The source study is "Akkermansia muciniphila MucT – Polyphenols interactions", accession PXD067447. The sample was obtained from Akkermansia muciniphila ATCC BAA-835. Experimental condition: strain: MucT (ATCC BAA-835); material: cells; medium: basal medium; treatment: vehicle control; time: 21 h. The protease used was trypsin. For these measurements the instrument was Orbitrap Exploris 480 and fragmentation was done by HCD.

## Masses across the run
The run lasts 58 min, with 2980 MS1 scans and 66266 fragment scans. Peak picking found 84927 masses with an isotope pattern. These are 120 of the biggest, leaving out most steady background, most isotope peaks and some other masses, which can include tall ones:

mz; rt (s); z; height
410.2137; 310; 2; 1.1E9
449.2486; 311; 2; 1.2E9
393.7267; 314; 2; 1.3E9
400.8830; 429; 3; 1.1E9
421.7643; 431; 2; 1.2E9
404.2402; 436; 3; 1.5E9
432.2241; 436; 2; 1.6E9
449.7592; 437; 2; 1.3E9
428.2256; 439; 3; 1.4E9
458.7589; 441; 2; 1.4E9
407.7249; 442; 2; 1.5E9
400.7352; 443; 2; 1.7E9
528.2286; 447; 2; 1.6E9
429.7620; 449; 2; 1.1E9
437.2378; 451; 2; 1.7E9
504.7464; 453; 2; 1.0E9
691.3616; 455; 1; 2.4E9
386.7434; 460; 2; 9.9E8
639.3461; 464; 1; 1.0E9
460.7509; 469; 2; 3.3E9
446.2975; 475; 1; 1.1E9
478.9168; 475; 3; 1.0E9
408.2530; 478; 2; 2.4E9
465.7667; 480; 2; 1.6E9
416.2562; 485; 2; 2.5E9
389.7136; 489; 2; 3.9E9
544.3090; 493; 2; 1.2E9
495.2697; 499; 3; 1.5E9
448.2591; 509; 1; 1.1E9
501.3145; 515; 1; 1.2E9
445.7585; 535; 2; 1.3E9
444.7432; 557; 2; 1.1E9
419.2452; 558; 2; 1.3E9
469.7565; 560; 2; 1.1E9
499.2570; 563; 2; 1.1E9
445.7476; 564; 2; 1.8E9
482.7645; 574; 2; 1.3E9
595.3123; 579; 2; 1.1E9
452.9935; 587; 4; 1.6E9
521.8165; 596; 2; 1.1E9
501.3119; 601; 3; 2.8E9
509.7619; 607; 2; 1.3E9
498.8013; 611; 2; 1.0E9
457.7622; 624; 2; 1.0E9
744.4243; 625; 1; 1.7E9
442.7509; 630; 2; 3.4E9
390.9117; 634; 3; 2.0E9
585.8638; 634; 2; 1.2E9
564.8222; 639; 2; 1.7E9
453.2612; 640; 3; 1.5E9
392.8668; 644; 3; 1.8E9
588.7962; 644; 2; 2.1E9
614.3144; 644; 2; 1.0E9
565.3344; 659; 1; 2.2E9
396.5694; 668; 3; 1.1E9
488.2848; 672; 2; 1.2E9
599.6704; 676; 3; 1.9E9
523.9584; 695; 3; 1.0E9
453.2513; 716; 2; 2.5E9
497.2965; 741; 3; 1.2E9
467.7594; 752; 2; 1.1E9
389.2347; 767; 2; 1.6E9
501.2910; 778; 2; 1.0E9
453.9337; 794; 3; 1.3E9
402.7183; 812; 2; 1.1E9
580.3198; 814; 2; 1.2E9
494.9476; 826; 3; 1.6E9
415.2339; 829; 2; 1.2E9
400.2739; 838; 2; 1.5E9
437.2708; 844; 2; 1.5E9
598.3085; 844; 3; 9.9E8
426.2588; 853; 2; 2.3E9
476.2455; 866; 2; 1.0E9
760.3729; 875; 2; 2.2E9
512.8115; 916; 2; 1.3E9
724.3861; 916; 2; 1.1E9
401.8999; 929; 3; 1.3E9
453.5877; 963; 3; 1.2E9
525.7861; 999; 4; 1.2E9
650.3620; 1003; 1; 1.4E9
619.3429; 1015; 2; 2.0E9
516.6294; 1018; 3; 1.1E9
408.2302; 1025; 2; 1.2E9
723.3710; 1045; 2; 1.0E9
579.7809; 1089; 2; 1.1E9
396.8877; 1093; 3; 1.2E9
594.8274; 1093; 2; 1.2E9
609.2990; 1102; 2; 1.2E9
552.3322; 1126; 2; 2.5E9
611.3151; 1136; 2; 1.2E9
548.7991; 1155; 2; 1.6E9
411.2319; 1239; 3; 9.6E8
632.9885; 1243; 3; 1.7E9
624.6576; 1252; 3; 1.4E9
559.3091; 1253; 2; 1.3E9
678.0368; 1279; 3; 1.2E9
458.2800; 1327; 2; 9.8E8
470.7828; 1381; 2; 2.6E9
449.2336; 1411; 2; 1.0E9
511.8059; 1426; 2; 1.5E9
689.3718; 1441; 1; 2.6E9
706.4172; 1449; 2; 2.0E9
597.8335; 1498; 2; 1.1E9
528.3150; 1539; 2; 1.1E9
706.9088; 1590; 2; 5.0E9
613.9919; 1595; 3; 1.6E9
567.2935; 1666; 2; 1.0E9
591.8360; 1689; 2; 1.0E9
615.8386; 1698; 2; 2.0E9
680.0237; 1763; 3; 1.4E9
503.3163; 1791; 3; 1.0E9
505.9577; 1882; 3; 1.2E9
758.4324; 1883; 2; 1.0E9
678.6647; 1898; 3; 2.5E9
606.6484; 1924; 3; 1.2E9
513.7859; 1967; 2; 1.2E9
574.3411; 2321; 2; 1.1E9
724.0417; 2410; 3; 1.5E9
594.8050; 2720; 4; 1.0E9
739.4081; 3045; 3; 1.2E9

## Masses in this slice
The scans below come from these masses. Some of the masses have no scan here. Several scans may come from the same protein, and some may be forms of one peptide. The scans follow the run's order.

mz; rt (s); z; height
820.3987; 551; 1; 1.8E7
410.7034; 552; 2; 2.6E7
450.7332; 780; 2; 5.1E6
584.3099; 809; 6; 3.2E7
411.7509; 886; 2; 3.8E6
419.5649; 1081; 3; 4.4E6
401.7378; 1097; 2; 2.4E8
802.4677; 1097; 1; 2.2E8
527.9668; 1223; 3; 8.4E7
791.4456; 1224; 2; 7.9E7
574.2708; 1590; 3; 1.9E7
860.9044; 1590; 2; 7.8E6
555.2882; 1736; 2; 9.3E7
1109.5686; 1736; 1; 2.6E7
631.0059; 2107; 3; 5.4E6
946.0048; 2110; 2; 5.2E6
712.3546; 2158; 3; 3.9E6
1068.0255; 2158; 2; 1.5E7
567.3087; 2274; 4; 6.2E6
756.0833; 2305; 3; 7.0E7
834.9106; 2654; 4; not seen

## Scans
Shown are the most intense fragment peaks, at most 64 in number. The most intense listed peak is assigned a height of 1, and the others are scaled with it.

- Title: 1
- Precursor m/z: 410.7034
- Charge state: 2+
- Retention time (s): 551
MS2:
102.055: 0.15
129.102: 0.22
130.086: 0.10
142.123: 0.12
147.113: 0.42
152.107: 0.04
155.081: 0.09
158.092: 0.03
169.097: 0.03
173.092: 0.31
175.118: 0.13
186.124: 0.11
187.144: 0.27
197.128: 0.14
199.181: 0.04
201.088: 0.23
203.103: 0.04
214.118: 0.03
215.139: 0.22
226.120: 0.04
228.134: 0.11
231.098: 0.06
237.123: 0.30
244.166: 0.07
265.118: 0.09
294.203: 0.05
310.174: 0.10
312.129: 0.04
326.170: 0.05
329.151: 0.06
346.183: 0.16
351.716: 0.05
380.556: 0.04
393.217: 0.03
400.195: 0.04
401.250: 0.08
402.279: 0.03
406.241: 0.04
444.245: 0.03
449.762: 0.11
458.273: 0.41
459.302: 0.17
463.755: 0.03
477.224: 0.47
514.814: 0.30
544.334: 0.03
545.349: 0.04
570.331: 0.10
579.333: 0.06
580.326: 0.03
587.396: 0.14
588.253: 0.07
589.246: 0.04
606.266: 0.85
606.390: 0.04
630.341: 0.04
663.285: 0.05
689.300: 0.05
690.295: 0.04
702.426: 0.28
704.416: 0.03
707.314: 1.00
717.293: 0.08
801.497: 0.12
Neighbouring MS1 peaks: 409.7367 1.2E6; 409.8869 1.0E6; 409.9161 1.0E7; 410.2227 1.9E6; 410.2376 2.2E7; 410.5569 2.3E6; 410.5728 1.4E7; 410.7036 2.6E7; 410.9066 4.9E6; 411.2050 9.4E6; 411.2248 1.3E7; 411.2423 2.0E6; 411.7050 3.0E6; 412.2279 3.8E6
Call: ITEMGNR
Est. probability: 0.99
Source protein: Peptidase M28 (Amuc_0134, B2ULT4)
Peak identities: 102.055 is E immonium | 158.092 is y1-NH3+ | 175.118 is y1+ | 187.144 is a2+ | 197.128 is b2-H2O+ | 203.103 is internal TE-CO | 215.139 is b2+ | 231.098 is internal TE | 326.170 is b3-H2O+ | 346.183 is y3+ | 477.224 is y4+ | 588.253 is y5-H2O+ | 606.266 is y5+ | 689.300 is y6-H2O+ | 707.314 is y6+
Probably mixed in: AEINVDKGKVR, charge 3, m/z 410.24; its peaks: 201.088 is b2+ | 402.279 is y3+ | 459.302 is y4+ | 587.396 is y5+ | 702.426 is y6+ | 801.497 is y7+

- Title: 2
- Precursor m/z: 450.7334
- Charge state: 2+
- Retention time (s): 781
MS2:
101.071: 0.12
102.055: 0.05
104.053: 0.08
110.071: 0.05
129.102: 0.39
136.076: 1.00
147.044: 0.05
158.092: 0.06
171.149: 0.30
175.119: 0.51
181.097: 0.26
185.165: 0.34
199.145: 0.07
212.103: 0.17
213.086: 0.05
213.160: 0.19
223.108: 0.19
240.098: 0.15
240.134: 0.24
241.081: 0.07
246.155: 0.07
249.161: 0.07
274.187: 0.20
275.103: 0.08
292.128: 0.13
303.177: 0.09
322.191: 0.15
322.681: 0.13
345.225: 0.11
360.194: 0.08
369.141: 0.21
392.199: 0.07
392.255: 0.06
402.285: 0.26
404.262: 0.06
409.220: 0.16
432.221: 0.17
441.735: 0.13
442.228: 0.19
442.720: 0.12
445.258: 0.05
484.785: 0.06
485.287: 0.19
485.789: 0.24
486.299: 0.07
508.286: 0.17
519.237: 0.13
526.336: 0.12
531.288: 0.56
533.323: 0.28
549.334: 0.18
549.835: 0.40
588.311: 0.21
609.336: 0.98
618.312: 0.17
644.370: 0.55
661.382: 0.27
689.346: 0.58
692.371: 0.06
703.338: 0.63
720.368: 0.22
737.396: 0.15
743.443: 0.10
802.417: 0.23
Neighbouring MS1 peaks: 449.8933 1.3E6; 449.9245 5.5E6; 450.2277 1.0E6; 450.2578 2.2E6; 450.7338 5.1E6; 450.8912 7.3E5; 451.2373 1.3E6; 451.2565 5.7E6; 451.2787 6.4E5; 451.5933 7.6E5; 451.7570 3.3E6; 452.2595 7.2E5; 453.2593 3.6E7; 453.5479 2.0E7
Call: YQTVYAR
Est. probability: 0.99
Source protein: S-adenosylmethionine:tRNA ribosyltransferase-isomerase (queA, B2UQ15)
Peak identities: 101.071 is Q immonium | 136.076 is Y immonium | 158.092 is y1-NH3+ | 175.119 is y1+ | 246.155 is y2+ | 275.103 is b2-NH3+ | 292.128 is b2+ | 360.194 is y6-H2O++ | 392.199 is y3-NH3+ | 409.220 is y3+ | 441.735 is prec-H2O++ | 508.286 is y4+ | 609.336 is y5+ | 720.368 is y6-NH3+ | 737.396 is y6+
Probably mixed in: VVDGADIGR, charge 2, m/z 451.24; its peaks: 199.145 is b2+ | 345.225 is y3+ | 442.228 is b5+ | 531.288 is y5+ | 588.311 is y6+ | 703.338 is y7+

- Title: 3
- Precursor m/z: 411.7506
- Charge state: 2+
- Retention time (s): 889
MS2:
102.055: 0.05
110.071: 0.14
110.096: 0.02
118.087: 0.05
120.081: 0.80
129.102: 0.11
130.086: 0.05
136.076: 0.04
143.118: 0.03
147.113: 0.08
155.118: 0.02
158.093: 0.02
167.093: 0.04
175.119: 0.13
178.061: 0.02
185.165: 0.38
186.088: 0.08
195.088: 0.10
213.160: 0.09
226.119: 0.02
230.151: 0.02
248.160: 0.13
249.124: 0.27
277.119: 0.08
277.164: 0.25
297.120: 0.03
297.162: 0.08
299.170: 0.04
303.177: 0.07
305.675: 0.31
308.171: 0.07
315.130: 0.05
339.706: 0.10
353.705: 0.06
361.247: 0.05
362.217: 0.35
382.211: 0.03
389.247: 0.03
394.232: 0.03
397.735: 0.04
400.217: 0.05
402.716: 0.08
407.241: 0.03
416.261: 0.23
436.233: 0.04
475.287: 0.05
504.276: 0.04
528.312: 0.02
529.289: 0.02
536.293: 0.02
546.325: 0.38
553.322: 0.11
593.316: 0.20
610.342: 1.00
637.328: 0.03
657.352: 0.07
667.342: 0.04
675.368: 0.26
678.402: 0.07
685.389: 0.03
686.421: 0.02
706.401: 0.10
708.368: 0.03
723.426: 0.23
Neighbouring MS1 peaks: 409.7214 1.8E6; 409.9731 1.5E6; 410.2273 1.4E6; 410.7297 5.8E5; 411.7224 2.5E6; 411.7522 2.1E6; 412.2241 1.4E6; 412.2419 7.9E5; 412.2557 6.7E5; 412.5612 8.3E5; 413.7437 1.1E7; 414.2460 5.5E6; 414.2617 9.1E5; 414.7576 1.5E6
Call: VLGHLQR
Est. probability: 0.65
Alternatives: VLHGLQR (prob. 0.10); another sequence or form (prob. 0.25)
Two adjacent residues could be the other way round.
Peak identities for the leading candidate: 110.071 is H immonium | 158.093 is y1-NH3+ | 167.093 is internal GH-CO | 175.119 is y1+ | 185.165 is a2+ | 195.088 is internal GH | 213.160 is b2+ | 277.164 is y4++ | 297.162 is y5-NH3++ | 303.177 is y2+ | 305.675 is y5++ | 308.171 is internal LGH | 353.705 is y6-NH3++ | 362.217 is y6++ | 407.241 is b4+ | 416.261 is y3+ | 436.233 is internal GHLQ | 536.293 is y4-NH3+ | 553.322 is y4+ | 593.316 is y5-NH3+ | 610.342 is y5+ | 706.401 is y6-NH3+ | 723.426 is y6+
Probably mixed in: FEANLTK, charge 2, m/z 411.72; its peaks: 147.113 is y1+ | 248.160 is y2+ | 277.119 is b2+ | 361.247 is y3+ | 475.287 is y4+ | 546.325 is y5+ | 675.368 is y6+

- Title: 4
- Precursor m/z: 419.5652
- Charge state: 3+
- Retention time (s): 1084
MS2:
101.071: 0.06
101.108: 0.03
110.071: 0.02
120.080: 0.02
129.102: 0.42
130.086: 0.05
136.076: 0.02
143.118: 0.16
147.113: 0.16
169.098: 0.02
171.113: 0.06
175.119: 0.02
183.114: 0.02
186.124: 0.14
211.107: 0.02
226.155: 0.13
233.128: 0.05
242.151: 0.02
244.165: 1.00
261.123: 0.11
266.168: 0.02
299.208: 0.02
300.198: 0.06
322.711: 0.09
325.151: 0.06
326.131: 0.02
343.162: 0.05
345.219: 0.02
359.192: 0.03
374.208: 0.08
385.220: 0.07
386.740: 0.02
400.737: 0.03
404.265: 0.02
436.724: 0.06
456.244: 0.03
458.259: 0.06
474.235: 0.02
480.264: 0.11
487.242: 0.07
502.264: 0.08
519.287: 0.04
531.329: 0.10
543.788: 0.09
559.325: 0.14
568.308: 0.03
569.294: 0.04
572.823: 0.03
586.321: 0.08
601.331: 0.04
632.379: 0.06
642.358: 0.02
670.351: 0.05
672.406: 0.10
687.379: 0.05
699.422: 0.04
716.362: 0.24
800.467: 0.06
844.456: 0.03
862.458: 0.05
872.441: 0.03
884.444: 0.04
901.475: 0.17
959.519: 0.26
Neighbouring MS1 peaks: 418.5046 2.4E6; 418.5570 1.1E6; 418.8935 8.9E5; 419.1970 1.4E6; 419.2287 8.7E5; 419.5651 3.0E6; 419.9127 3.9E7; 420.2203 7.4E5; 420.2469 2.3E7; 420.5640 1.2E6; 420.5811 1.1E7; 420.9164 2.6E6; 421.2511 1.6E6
Call: GLLTCHIDTKR
Est. probability: 0.90
Source protein: Peptidase M28 (Amuc_0134, B2ULT4)
Peak identities: 101.108 is K immonium | 110.071 is H immonium | 143.118 is a2+ | 171.113 is b2+ | 175.119 is y1+ | 385.220 is y6++ | 404.265 is y3+ | 436.724 is y7++ | 487.242 is y8++ | 502.264 is y4-NH3+ | 519.287 is y4+ | 543.788 is y9++ | 632.379 is y5+ | 872.441 is y7+
Probably mixed in: IGKPYIQVDPK, charge 3, m/z 419.91; its peaks: 147.113 is y1+ | 244.165 is y2+ | 299.208 is b3+ | 359.192 is y3+ | 458.259 is y4+ | 559.325 is b5+ | 586.321 is y5+ | 672.406 is b6+ | 800.467 is b7+ | 959.519 is y8+

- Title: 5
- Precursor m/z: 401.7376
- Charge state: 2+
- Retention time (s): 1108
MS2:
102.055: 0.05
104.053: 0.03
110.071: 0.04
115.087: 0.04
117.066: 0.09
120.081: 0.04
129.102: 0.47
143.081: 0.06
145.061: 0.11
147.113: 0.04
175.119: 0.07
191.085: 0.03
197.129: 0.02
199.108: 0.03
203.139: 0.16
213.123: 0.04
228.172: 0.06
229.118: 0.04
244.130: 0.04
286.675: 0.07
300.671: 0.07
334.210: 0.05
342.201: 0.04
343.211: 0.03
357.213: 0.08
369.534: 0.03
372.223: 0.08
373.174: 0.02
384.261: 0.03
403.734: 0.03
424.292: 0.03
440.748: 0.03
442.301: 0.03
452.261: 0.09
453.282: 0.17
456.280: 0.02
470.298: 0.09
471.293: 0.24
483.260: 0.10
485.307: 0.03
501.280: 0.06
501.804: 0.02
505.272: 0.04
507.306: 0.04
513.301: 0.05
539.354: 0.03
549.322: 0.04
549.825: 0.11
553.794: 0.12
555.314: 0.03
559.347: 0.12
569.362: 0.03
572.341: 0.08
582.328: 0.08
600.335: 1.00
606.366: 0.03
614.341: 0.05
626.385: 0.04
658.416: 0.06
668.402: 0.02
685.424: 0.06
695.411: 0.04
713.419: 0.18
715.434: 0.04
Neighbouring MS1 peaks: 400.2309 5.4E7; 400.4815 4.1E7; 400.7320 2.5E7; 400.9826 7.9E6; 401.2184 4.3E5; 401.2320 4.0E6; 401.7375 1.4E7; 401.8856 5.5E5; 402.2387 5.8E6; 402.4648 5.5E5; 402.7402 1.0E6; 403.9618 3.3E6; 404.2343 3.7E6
Call: SGVKVELA
Est. probability: 0.99
Source protein: Transcriptional regulator, DeoR family (Amuc_0468, B2UNT6)
Peak identities: 102.055 is E immonium | 117.066 is a2+ | 145.061 is b2+ | 203.139 is y2+ | 228.172 is internal VK | 229.118 is internal VE | 244.130 is b3+ | 300.671 is b6++ | 342.201 is internal VEL | 357.213 is b7++ | 372.223 is b4+ | 384.261 is internal GVKV | 453.282 is b5-H2O+ | 456.280 is internal VKVE | 470.298 is internal KVEL | 471.293 is b5+ | 559.347 is y5+ | 572.341 is a6+ | 582.328 is b6-H2O+ | 600.335 is b6+ | 658.416 is y6+ | 685.424 is a7+ | 695.411 is b7-H2O+ | 713.419 is b7+ | 715.434 is y7+

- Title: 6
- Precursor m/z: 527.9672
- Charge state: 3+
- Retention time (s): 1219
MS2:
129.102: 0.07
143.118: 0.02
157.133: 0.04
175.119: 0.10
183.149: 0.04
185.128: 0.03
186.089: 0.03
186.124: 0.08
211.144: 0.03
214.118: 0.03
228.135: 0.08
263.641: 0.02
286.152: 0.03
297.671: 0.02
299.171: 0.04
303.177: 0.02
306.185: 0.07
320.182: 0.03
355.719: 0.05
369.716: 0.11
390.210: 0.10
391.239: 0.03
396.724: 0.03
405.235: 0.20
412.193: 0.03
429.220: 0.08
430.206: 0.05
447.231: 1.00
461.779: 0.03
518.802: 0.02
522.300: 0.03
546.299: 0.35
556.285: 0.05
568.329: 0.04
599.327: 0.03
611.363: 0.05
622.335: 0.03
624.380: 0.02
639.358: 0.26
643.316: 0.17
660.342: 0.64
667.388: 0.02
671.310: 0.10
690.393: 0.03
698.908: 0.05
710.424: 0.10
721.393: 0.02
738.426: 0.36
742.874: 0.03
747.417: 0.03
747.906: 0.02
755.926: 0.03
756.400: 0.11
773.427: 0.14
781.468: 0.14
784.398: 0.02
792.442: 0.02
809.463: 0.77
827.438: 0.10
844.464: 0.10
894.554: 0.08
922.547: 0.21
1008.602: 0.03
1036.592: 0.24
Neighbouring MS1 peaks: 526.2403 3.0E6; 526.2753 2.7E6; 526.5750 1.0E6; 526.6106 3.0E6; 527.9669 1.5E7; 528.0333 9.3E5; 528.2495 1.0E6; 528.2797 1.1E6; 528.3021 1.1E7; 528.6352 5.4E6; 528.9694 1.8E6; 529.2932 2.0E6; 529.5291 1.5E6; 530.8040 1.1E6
Call: ANSRPIVALNVGSQR
Est. probability: 0.99
Source protein: Cell division protein FtsA (CXT95_03045, A0AAX0WL85)
Peak identities: 157.133 is internal AL-CO | 175.119 is y1+ | 183.149 is internal PI-CO | 185.128 is internal AL | 186.089 is b2+ | 186.124 is internal NV-CO | 211.144 is internal PI | 214.118 is internal NV | 228.135 is internal LN | 263.641 is b5++ | 286.152 is y2-NH3+ | 299.171 is internal ALN | 303.177 is y2+ | 320.182 is b6++ | 369.716 is b7++ | 390.210 is y3+ | 396.724 is b8-NH3++ | 405.235 is b8++ | 412.193 is b4-NH3+ | 429.220 is b4+ | 430.206 is y4-NH3+ | 447.231 is y4+ | 461.779 is b9++ | 518.802 is b10++ | 546.299 is y5+ | 568.329 is b11++ | 611.363 is a6+ | 622.335 is b6-NH3+ | 639.358 is b6+ | 643.316 is y6-NH3+ | 660.342 is y6+ | 690.393 is y13-NH3++ | 698.908 is y13++ | 721.393 is b7-NH3+ | 738.426 is b7+ | 747.417 is y14-NH3++ | 755.926 is y14++ | 756.400 is y7-NH3+ | 773.427 is y7+ | 781.468 is a8+ | 792.442 is b8-NH3+ | 809.463 is b8+ | 827.438 is y8-NH3+ | 844.464 is y8+ | 894.554 is a9+ | 922.547 is b9+ | 1008.602 is a10+ | 1036.592 is b10+

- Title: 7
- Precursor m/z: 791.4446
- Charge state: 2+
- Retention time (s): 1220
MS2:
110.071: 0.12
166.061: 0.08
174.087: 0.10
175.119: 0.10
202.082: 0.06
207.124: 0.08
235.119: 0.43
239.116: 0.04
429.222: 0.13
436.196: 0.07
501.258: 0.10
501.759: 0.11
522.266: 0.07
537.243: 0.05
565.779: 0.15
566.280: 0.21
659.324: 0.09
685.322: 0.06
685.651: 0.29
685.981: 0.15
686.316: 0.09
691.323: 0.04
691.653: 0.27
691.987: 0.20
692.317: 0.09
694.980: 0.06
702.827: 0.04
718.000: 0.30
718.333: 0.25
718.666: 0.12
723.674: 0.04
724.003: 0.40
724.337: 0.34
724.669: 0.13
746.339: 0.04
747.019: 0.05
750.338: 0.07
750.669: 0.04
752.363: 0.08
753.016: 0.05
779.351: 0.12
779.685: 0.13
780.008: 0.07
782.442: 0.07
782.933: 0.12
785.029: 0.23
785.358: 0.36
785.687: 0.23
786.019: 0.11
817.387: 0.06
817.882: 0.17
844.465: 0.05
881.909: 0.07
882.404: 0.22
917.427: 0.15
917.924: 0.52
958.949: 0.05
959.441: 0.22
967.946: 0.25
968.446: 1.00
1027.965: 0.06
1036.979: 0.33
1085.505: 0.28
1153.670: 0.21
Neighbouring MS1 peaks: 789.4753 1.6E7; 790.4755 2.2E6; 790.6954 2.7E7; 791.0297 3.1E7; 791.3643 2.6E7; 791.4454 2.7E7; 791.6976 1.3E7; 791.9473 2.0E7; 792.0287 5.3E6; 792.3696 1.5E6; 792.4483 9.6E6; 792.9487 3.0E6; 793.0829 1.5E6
Same neutral mass as scan 6, in a different charge state and at about the same time. Recurring here: scan 6's b4+, y1+ and y8+.
Call: ANSRPIVALNVGSQR
Est. probability: 0.60
Alternatives: another sequence or form (prob. 0.40)
Source protein: Cell division protein FtsA (CXT95_03045, A0AAX0WL85), if the peptide is right
Peak identities: 175.119 is y1+ | 429.222 is b4+ | 782.442 is prec-H2O++ | 782.933 is prec-NH3++ | 844.465 is y8+ | 1153.670 is y11+
Probably mixed in: NSPHTAEMVSADEWRHPYSR, charge 3, m/z 790.70; its peaks: 202.082 is b2+ | 436.196 is b4+ | 522.266 is y4+ | 537.243 is b5+ | 659.324 is y5+

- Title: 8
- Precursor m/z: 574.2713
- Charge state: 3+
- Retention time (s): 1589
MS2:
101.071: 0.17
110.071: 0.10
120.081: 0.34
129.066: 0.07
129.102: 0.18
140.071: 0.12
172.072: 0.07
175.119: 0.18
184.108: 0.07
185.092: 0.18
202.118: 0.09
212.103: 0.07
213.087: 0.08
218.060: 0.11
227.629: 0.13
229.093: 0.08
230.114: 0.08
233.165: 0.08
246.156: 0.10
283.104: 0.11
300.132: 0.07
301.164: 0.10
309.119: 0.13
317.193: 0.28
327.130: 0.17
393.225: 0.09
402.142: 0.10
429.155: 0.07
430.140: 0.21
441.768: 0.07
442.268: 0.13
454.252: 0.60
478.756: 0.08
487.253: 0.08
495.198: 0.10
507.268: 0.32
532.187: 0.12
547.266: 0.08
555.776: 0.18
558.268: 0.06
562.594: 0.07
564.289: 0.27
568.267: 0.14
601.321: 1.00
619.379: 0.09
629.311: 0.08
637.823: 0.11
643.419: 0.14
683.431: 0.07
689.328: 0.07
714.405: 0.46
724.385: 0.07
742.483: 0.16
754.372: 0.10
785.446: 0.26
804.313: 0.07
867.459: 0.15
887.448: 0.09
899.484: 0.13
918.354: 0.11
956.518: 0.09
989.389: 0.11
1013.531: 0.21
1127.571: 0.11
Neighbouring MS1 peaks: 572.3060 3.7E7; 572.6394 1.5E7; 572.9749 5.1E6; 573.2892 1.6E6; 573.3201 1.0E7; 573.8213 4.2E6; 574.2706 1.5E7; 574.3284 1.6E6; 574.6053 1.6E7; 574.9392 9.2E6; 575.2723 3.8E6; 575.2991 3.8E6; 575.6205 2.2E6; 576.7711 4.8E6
Call: QTNCFNGGNALFHAAR
Est. probability: 0.99
Source protein: Peptidase M28 (Amuc_0134, B2ULT4)
Peak identities: 101.071 is a1+ | 110.071 is H immonium | 120.081 is F immonium | 172.072 is internal NG | 175.119 is y1+ | 202.118 is a2+ | 212.103 is b2-H2O+ | 213.087 is b2-NH3+ | 218.060 is internal NC | 227.629 is y4++ | 229.093 is internal NGG | 230.114 is b2+ | 246.156 is y2+ | 300.132 is internal GGNA | 301.164 is y5++ | 317.193 is y3+ | 327.130 is b3-NH3+ | 393.225 is y7++ | 429.155 is b4-H2O+ | 430.140 is b4-NH3+ | 454.252 is y4+ | 478.756 is y9++ | 507.268 is y10++ | 555.776 is y11-NH3++ | 564.289 is y11++ | 568.267 is prec-H2O+++ | 601.321 is y5+ | 629.311 is y12-NH3++ | 637.823 is y12++ | 689.328 is y13++ | 714.405 is y6+ | 785.446 is y7+ | 804.313 is b8-H2O+ | 899.484 is y8+ | 918.354 is b9-H2O+ | 989.389 is b10-H2O+ | 1013.531 is y10+ | 1127.571 is y11+

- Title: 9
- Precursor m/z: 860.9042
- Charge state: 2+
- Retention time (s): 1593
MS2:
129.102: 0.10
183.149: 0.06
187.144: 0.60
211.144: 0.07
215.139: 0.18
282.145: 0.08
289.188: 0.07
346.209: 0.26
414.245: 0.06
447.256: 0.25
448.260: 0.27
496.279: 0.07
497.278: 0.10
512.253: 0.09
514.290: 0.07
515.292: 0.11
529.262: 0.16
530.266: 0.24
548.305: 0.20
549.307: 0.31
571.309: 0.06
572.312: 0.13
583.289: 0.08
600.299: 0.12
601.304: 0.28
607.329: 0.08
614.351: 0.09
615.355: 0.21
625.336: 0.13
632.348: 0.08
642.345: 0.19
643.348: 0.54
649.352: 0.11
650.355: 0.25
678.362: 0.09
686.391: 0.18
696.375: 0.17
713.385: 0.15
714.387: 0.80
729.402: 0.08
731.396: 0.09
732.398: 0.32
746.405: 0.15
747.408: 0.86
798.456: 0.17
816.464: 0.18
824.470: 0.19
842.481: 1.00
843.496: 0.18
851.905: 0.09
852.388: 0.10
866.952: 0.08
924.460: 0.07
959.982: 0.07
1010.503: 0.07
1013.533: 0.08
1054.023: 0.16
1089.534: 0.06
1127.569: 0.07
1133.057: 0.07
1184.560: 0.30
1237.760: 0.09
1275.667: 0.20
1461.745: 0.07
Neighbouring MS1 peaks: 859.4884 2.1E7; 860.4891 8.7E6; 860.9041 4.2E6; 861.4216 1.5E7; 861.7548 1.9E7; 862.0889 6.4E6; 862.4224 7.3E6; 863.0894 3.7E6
Call: QTNCFNGGNALFHAAR
Est. probability: 0.60
Alternatives: another sequence or form (prob. 0.40)
Source protein: Peptidase M28 (Amuc_0134, B2ULT4), if the peptide is right
Peak identities: 851.905 is prec-H2O++ | 852.388 is prec-NH3++ | 1013.533 is y10+ | 1127.569 is y11+

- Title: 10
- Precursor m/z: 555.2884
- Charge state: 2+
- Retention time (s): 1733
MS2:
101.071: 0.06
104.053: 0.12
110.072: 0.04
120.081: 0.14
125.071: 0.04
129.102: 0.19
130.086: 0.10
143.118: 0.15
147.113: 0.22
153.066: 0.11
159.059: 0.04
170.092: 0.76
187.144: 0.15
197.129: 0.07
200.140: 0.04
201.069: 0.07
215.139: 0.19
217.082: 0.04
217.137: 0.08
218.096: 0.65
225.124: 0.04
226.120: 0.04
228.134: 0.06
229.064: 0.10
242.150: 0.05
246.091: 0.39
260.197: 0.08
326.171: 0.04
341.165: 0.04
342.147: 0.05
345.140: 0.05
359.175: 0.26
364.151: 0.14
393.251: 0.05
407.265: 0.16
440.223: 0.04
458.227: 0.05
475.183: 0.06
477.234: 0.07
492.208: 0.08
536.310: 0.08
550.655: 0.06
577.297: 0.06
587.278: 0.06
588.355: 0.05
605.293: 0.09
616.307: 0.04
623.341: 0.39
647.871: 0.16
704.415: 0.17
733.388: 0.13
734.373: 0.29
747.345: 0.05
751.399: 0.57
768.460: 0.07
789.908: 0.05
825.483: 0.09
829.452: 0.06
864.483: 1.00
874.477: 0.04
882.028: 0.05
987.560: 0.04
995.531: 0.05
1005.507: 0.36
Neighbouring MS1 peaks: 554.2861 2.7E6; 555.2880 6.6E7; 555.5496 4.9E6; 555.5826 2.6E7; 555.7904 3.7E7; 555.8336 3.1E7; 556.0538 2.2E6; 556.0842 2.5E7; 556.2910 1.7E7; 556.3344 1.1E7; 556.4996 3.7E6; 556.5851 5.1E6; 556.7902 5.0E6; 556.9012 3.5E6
Call: NMLQSEFIK
Est. probability: 0.99
Source protein: Transcriptional regulator, DeoR family (Amuc_0468, B2UNT6)
Peak identities: 101.071 is Q immonium | 104.053 is M immonium | 120.081 is F immonium | 129.102 is y1-H2O+ | 130.086 is y1-NH3+ | 147.113 is y1+ | 217.082 is internal SE | 218.096 is a2+ | 229.064 is b2-NH3+ | 242.150 is internal LQ | 246.091 is b2+ | 260.197 is y2+ | 341.165 is b3-H2O+ | 342.147 is b3-NH3+ | 345.140 is internal QSE | 359.175 is b3+ | 364.151 is internal SEF | 407.265 is y3+ | 458.227 is internal LQSE | 477.234 is internal SEFI | 492.208 is internal QSEF | 536.310 is y4+ | 623.341 is y5+ | 733.388 is y6-H2O+ | 734.373 is y6-NH3+ | 751.399 is y6+ | 864.483 is y7+ | 995.531 is y8+

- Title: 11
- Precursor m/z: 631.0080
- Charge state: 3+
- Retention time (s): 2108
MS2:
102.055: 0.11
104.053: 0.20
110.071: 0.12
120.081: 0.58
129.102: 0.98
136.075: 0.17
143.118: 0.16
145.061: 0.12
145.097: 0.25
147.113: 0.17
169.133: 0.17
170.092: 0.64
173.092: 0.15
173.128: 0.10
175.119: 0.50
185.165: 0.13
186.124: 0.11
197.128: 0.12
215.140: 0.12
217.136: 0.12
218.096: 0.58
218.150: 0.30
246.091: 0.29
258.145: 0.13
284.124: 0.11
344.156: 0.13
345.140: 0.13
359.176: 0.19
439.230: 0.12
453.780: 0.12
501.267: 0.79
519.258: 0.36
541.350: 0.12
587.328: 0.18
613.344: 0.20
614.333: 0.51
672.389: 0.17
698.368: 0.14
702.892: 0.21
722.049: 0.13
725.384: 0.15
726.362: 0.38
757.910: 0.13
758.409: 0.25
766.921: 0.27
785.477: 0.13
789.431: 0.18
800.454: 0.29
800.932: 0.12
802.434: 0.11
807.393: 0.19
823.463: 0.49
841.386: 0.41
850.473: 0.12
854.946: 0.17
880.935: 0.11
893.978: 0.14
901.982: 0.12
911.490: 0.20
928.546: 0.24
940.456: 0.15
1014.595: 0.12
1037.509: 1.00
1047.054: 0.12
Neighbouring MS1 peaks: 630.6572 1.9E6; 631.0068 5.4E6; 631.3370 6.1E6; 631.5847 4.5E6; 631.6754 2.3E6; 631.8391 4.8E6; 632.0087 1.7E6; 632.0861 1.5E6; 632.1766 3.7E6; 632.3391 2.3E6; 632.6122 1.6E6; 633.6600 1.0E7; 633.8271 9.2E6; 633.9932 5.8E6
Compared with scan 10, the neutral mass is about 781.44 Da heavier. Recurring here: scan 10's b2+, b3+ and y1+.
Call: NMLQSEFIKSVIPADAK
Est. probability: 0.99
Source protein: Transcriptional regulator, DeoR family (Amuc_0468, B2UNT6)
Peak identities: 102.055 is E immonium | 104.053 is M immonium | 120.081 is F immonium | 129.102 is y1-H2O+ | 147.113 is y1+ | 218.096 is a2+ | 218.150 is y2+ | 246.091 is b2+ | 284.124 is internal PAD | 345.140 is internal QSE | 359.176 is b3+ | 501.267 is y5+ | 702.892 is y13++ | 757.910 is y14-H2O++ | 758.409 is y14-NH3++ | 766.921 is y14++ | 800.454 is y8+ | 823.463 is y15++ | 928.546 is y9+
Probably mixed in: SGLTAGDVLMKLNGKPVDGMYSIR, charge 4, m/z 631.33; its peaks: 145.061 is b2+ | 175.119 is y1+ | 258.145 is b3+ | 726.362 is y6+ | 841.386 is y7+ | 940.456 is y8+ | 1037.509 is y9+

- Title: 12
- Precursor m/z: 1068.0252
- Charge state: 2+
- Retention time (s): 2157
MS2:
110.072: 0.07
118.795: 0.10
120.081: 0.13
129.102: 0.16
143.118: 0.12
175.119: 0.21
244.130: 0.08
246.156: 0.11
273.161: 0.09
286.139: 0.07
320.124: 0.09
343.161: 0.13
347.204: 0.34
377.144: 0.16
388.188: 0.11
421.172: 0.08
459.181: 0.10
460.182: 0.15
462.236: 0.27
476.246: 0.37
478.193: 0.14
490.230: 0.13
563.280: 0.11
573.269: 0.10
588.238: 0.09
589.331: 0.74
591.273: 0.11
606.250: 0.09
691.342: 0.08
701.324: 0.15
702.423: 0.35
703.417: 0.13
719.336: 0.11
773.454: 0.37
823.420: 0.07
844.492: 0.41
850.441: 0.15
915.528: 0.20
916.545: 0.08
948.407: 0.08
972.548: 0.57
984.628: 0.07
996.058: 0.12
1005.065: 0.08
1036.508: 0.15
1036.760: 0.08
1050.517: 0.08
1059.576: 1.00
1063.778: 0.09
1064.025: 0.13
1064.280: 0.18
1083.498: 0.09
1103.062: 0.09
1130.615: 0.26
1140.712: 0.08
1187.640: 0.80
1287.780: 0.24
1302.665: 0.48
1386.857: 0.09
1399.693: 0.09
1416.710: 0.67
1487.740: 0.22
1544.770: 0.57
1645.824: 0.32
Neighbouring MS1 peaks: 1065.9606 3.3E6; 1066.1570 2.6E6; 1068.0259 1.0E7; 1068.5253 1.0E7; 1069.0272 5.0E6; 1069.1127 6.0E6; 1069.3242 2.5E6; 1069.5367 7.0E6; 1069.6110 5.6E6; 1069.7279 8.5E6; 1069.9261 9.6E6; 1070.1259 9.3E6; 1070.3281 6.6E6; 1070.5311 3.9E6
Call: GIDGFTGANDGASGAAAILETAR
Est. probability: 0.99
Source protein: Peptidase M28 (Amuc_0134, B2ULT4)
Peak identities: 120.081 is F immonium | 143.118 is a2+ | 175.119 is y1+ | 246.156 is y2+ | 286.139 is b3+ | 320.124 is internal DGF | 343.161 is b4+ | 347.204 is y3+ | 421.172 is internal DGFT | 462.236 is a5+ | 476.246 is y4+ | 490.230 is b5+ | 563.280 is a6+ | 573.269 is b6-H2O+ | 589.331 is y5+ | 591.273 is b6+ | 691.342 is a8+ | 701.324 is b8-H2O+ | 719.336 is b8+ | 773.454 is y7+ | 844.492 is y8+ | 915.528 is y9+ | 948.407 is b10+ | 972.548 is y10+ | 1059.576 is y11+ | 1130.615 is y12+ | 1187.640 is y13+ | 1302.665 is y14+ | 1399.693 is y15-NH3+ | 1416.710 is y15+ | 1487.740 is y16+ | 1544.770 is y17+ | 1645.824 is y18+

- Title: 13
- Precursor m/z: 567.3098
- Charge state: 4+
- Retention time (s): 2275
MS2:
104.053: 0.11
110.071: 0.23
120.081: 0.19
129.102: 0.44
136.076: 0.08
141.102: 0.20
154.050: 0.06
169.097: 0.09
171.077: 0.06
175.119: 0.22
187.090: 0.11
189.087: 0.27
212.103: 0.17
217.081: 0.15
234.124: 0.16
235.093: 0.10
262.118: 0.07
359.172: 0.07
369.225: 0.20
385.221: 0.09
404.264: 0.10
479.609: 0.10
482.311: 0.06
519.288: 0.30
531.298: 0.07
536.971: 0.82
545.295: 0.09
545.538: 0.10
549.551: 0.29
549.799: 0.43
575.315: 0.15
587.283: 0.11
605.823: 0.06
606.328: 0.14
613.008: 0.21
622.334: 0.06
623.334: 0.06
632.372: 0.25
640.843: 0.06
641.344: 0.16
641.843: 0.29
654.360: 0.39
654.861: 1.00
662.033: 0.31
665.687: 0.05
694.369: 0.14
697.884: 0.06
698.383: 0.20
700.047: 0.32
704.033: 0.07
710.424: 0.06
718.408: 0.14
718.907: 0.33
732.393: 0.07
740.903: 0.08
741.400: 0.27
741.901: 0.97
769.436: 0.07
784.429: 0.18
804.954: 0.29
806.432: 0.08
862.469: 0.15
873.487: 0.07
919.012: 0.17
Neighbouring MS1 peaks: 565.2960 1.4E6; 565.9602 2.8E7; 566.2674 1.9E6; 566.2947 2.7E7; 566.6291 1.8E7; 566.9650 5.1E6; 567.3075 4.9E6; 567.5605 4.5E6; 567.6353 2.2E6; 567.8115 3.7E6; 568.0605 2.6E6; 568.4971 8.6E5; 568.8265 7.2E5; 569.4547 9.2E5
Against scan 4, the neutral mass is about 1009.54 Da heavier. Shared peaks include that scan's y1+, y3+, y4+, y5+ and y6++.
Call: APNFLDPVRGLLTCHIDTKR
Est. probability: 0.99
Source protein: Peptidase M28 (Amuc_0134, B2ULT4)
Peak identities: 110.071 is H immonium | 120.081 is F immonium | 141.102 is a2+ | 169.097 is b2+ | 175.119 is y1+ | 359.172 is internal PNF | 385.221 is y6++ | 404.264 is y3+ | 519.288 is y4+ | 536.971 is y14+++ | 549.551 is y19++++ | 549.799 is y19++++ 13C | 575.315 is y15+++ | 587.283 is internal PNFLD | 613.008 is y16+++ | 632.372 is y5+ | 662.033 is y17+++ | 697.884 is b13++ | 698.383 is y12-NH3++ | 700.047 is y18+++ | 732.393 is y19+++ | 769.436 is y6+ | 804.954 is y14++ | 862.469 is y15++ | 919.012 is y16++

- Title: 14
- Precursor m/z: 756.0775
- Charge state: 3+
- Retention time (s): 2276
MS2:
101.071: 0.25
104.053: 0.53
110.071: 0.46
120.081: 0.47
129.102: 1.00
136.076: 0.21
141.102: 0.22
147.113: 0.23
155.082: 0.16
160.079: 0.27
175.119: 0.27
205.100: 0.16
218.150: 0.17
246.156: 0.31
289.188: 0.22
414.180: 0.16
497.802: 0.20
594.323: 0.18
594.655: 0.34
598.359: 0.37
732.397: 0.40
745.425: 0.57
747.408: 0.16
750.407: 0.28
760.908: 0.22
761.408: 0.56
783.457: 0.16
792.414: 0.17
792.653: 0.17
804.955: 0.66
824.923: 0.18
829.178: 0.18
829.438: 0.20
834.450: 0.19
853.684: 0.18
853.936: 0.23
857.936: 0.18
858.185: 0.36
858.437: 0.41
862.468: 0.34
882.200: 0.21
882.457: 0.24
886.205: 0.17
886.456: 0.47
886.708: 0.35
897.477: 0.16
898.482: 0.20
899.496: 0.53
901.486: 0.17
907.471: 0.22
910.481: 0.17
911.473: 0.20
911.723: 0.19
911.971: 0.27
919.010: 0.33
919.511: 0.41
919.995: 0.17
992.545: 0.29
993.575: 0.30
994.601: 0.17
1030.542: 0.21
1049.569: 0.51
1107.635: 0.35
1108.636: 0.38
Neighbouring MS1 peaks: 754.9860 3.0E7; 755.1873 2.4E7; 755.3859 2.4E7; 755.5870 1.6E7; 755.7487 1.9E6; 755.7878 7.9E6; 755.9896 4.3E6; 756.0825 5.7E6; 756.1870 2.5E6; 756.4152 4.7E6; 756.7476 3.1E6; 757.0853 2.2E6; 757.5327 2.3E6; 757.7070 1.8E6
Same neutral mass as scan 13, at another charge and at about the same time. Recurring here: that scan's y1+, y14++, y15++, y16++ and y19+++.
Call: APNFLDPVRGLLTCHIDTKR
Est. probability: 0.90
Source protein: Peptidase M28 (Amuc_0134, B2ULT4)
Peak identities: 110.071 is H immonium | 120.081 is F immonium | 141.102 is a2+ | 175.119 is y1+ | 732.397 is y19+++ | 750.407 is prec-NH3+++ | 804.955 is y14++ | 862.468 is y15++ | 919.010 is y16++ | 919.511 is y16++ 13C | 992.545 is y17++ | 1049.569 is y18++
Probably mixed in: KLDAAVFPGMQGGPLMHIIAAK, charge 3, m/z 755.75; its peaks: 147.113 is y1+ | 218.150 is y2+ | 289.188 is y3+ | 598.359 is b6+ | 745.425 is b7+ | 783.457 is y7+ | 899.496 is b9+ | 1030.542 is b10+ | 1107.635 is y11+

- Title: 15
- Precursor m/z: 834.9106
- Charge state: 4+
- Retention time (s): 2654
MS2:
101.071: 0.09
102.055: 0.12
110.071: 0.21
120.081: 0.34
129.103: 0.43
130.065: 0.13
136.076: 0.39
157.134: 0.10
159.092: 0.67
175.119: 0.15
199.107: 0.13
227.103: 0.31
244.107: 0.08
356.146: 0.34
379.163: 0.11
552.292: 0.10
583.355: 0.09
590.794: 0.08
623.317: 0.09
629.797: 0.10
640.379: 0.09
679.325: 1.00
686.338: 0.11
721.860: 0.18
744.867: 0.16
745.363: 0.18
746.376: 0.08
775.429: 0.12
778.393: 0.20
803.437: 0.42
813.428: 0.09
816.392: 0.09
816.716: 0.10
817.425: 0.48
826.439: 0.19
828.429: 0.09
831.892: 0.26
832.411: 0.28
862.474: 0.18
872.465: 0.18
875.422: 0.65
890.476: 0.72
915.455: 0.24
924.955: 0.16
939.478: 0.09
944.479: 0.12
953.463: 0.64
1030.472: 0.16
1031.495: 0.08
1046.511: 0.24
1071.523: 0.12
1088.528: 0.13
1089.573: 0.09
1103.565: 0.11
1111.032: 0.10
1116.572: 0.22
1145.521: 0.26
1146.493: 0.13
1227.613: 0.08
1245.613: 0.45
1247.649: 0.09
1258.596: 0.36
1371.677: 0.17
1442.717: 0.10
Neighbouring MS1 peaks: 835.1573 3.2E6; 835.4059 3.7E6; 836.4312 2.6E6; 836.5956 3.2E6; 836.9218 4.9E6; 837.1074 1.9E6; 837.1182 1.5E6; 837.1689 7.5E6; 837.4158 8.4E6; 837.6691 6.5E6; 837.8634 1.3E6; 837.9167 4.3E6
Call: AIRELGYSPEEWGVSGYAILDDHVPFMER
Est. probability: 0.99
Source protein: Peptidase M28 (Amuc_0134, B2ULT4)
Peak identities: 102.055 is E immonium | 110.071 is H immonium | 120.081 is F immonium | 136.076 is Y immonium | 157.134 is a2+ | 159.092 is W immonium | 175.119 is y1+ | 199.107 is internal PE-CO | 227.103 is internal PE | 244.107 is internal WG | 356.146 is internal PEE | 379.163 is internal SGYA | 583.355 is b5+ | 623.317 is b11++ | 629.797 is y10++ | 640.379 is b6+ | 679.325 is y5+ | 686.338 is y11++ | 721.860 is y12++ | 744.867 is b13++ | 745.363 is b13++ 13C | 778.393 is y6+ | 803.437 is b7+ | 816.392 is y21+++ | 831.892 is y14++ | 872.465 is b8-H2O+ | 875.422 is y15++ | 890.476 is b8+ | 915.455 is y7+ | 924.955 is y16++ | 953.463 is y17++ | 1030.472 is y8+ | 1031.495 is b19-NH3++ | 1046.511 is y18++ | 1111.032 is y19++ | 1116.572 is b10+ | 1145.521 is y9+ | 1227.613 is b11-H2O+ | 1245.613 is b11+ | 1258.596 is y10+ | 1371.677 is y11+ | 1442.717 is y12+

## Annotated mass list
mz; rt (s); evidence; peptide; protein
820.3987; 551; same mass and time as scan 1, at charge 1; ITEMGNR; Peptidase M28 (B2ULT4)
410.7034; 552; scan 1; ITEMGNR; Peptidase M28 (B2ULT4)
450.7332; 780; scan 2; YQTVYAR; queA
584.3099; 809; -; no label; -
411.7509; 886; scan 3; VLGHLQR (uncertain); -
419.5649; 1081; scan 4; GLLTCHIDTKR; Peptidase M28 (B2ULT4)
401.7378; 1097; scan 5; SGVKVELA; Transcriptional regulator, DeoR family (B2UNT6)
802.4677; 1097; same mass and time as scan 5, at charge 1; SGVKVELA; Transcriptional regulator, DeoR family (B2UNT6)
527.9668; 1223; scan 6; ANSRPIVALNVGSQR; Cell division protein FtsA (A0AAX0WL85)
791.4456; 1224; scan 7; ANSRPIVALNVGSQR (uncertain); Cell division protein FtsA (A0AAX0WL85), if the peptide is right
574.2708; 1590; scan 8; QTNCFNGGNALFHAAR; Peptidase M28 (B2ULT4)
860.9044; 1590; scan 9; QTNCFNGGNALFHAAR (uncertain); Peptidase M28 (B2ULT4), if the peptide is right
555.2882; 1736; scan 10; NMLQSEFIK; Transcriptional regulator, DeoR family (B2UNT6)
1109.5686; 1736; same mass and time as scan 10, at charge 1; NMLQSEFIK; Transcriptional regulator, DeoR family (B2UNT6)
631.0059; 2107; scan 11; NMLQSEFIKSVIPADAK; Transcriptional regulator, DeoR family (B2UNT6)
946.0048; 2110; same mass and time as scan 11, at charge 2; NMLQSEFIKSVIPADAK; Transcriptional regulator, DeoR family (B2UNT6)
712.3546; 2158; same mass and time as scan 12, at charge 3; GIDGFTGANDGASGAAAILETAR; Peptidase M28 (B2ULT4)
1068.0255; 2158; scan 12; GIDGFTGANDGASGAAAILETAR; Peptidase M28 (B2ULT4)
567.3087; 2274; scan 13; APNFLDPVRGLLTCHIDTKR; Peptidase M28 (B2ULT4)
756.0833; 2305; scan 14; APNFLDPVRGLLTCHIDTKR; Peptidase M28 (B2ULT4)
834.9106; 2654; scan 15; AIRELGYSPEEWGVSGYAILDDHVPFMER; Peptidase M28 (B2ULT4)

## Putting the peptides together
- Scans 1, 4, 8, 12, 13, 14 and 15: 6 peptides of Peptidase M28 (Amuc_0134, B2ULT4). These scans cover residues 37-59, 110-152 and 233-261 of its 314 residues. Scan 9 may belong here too.
- Scans 5, 10 and 11: 3 peptides of Transcriptional regulator, DeoR family (Amuc_0468, B2UNT6). These scans cover residues 182-198 and 242-249 of its 249 residues.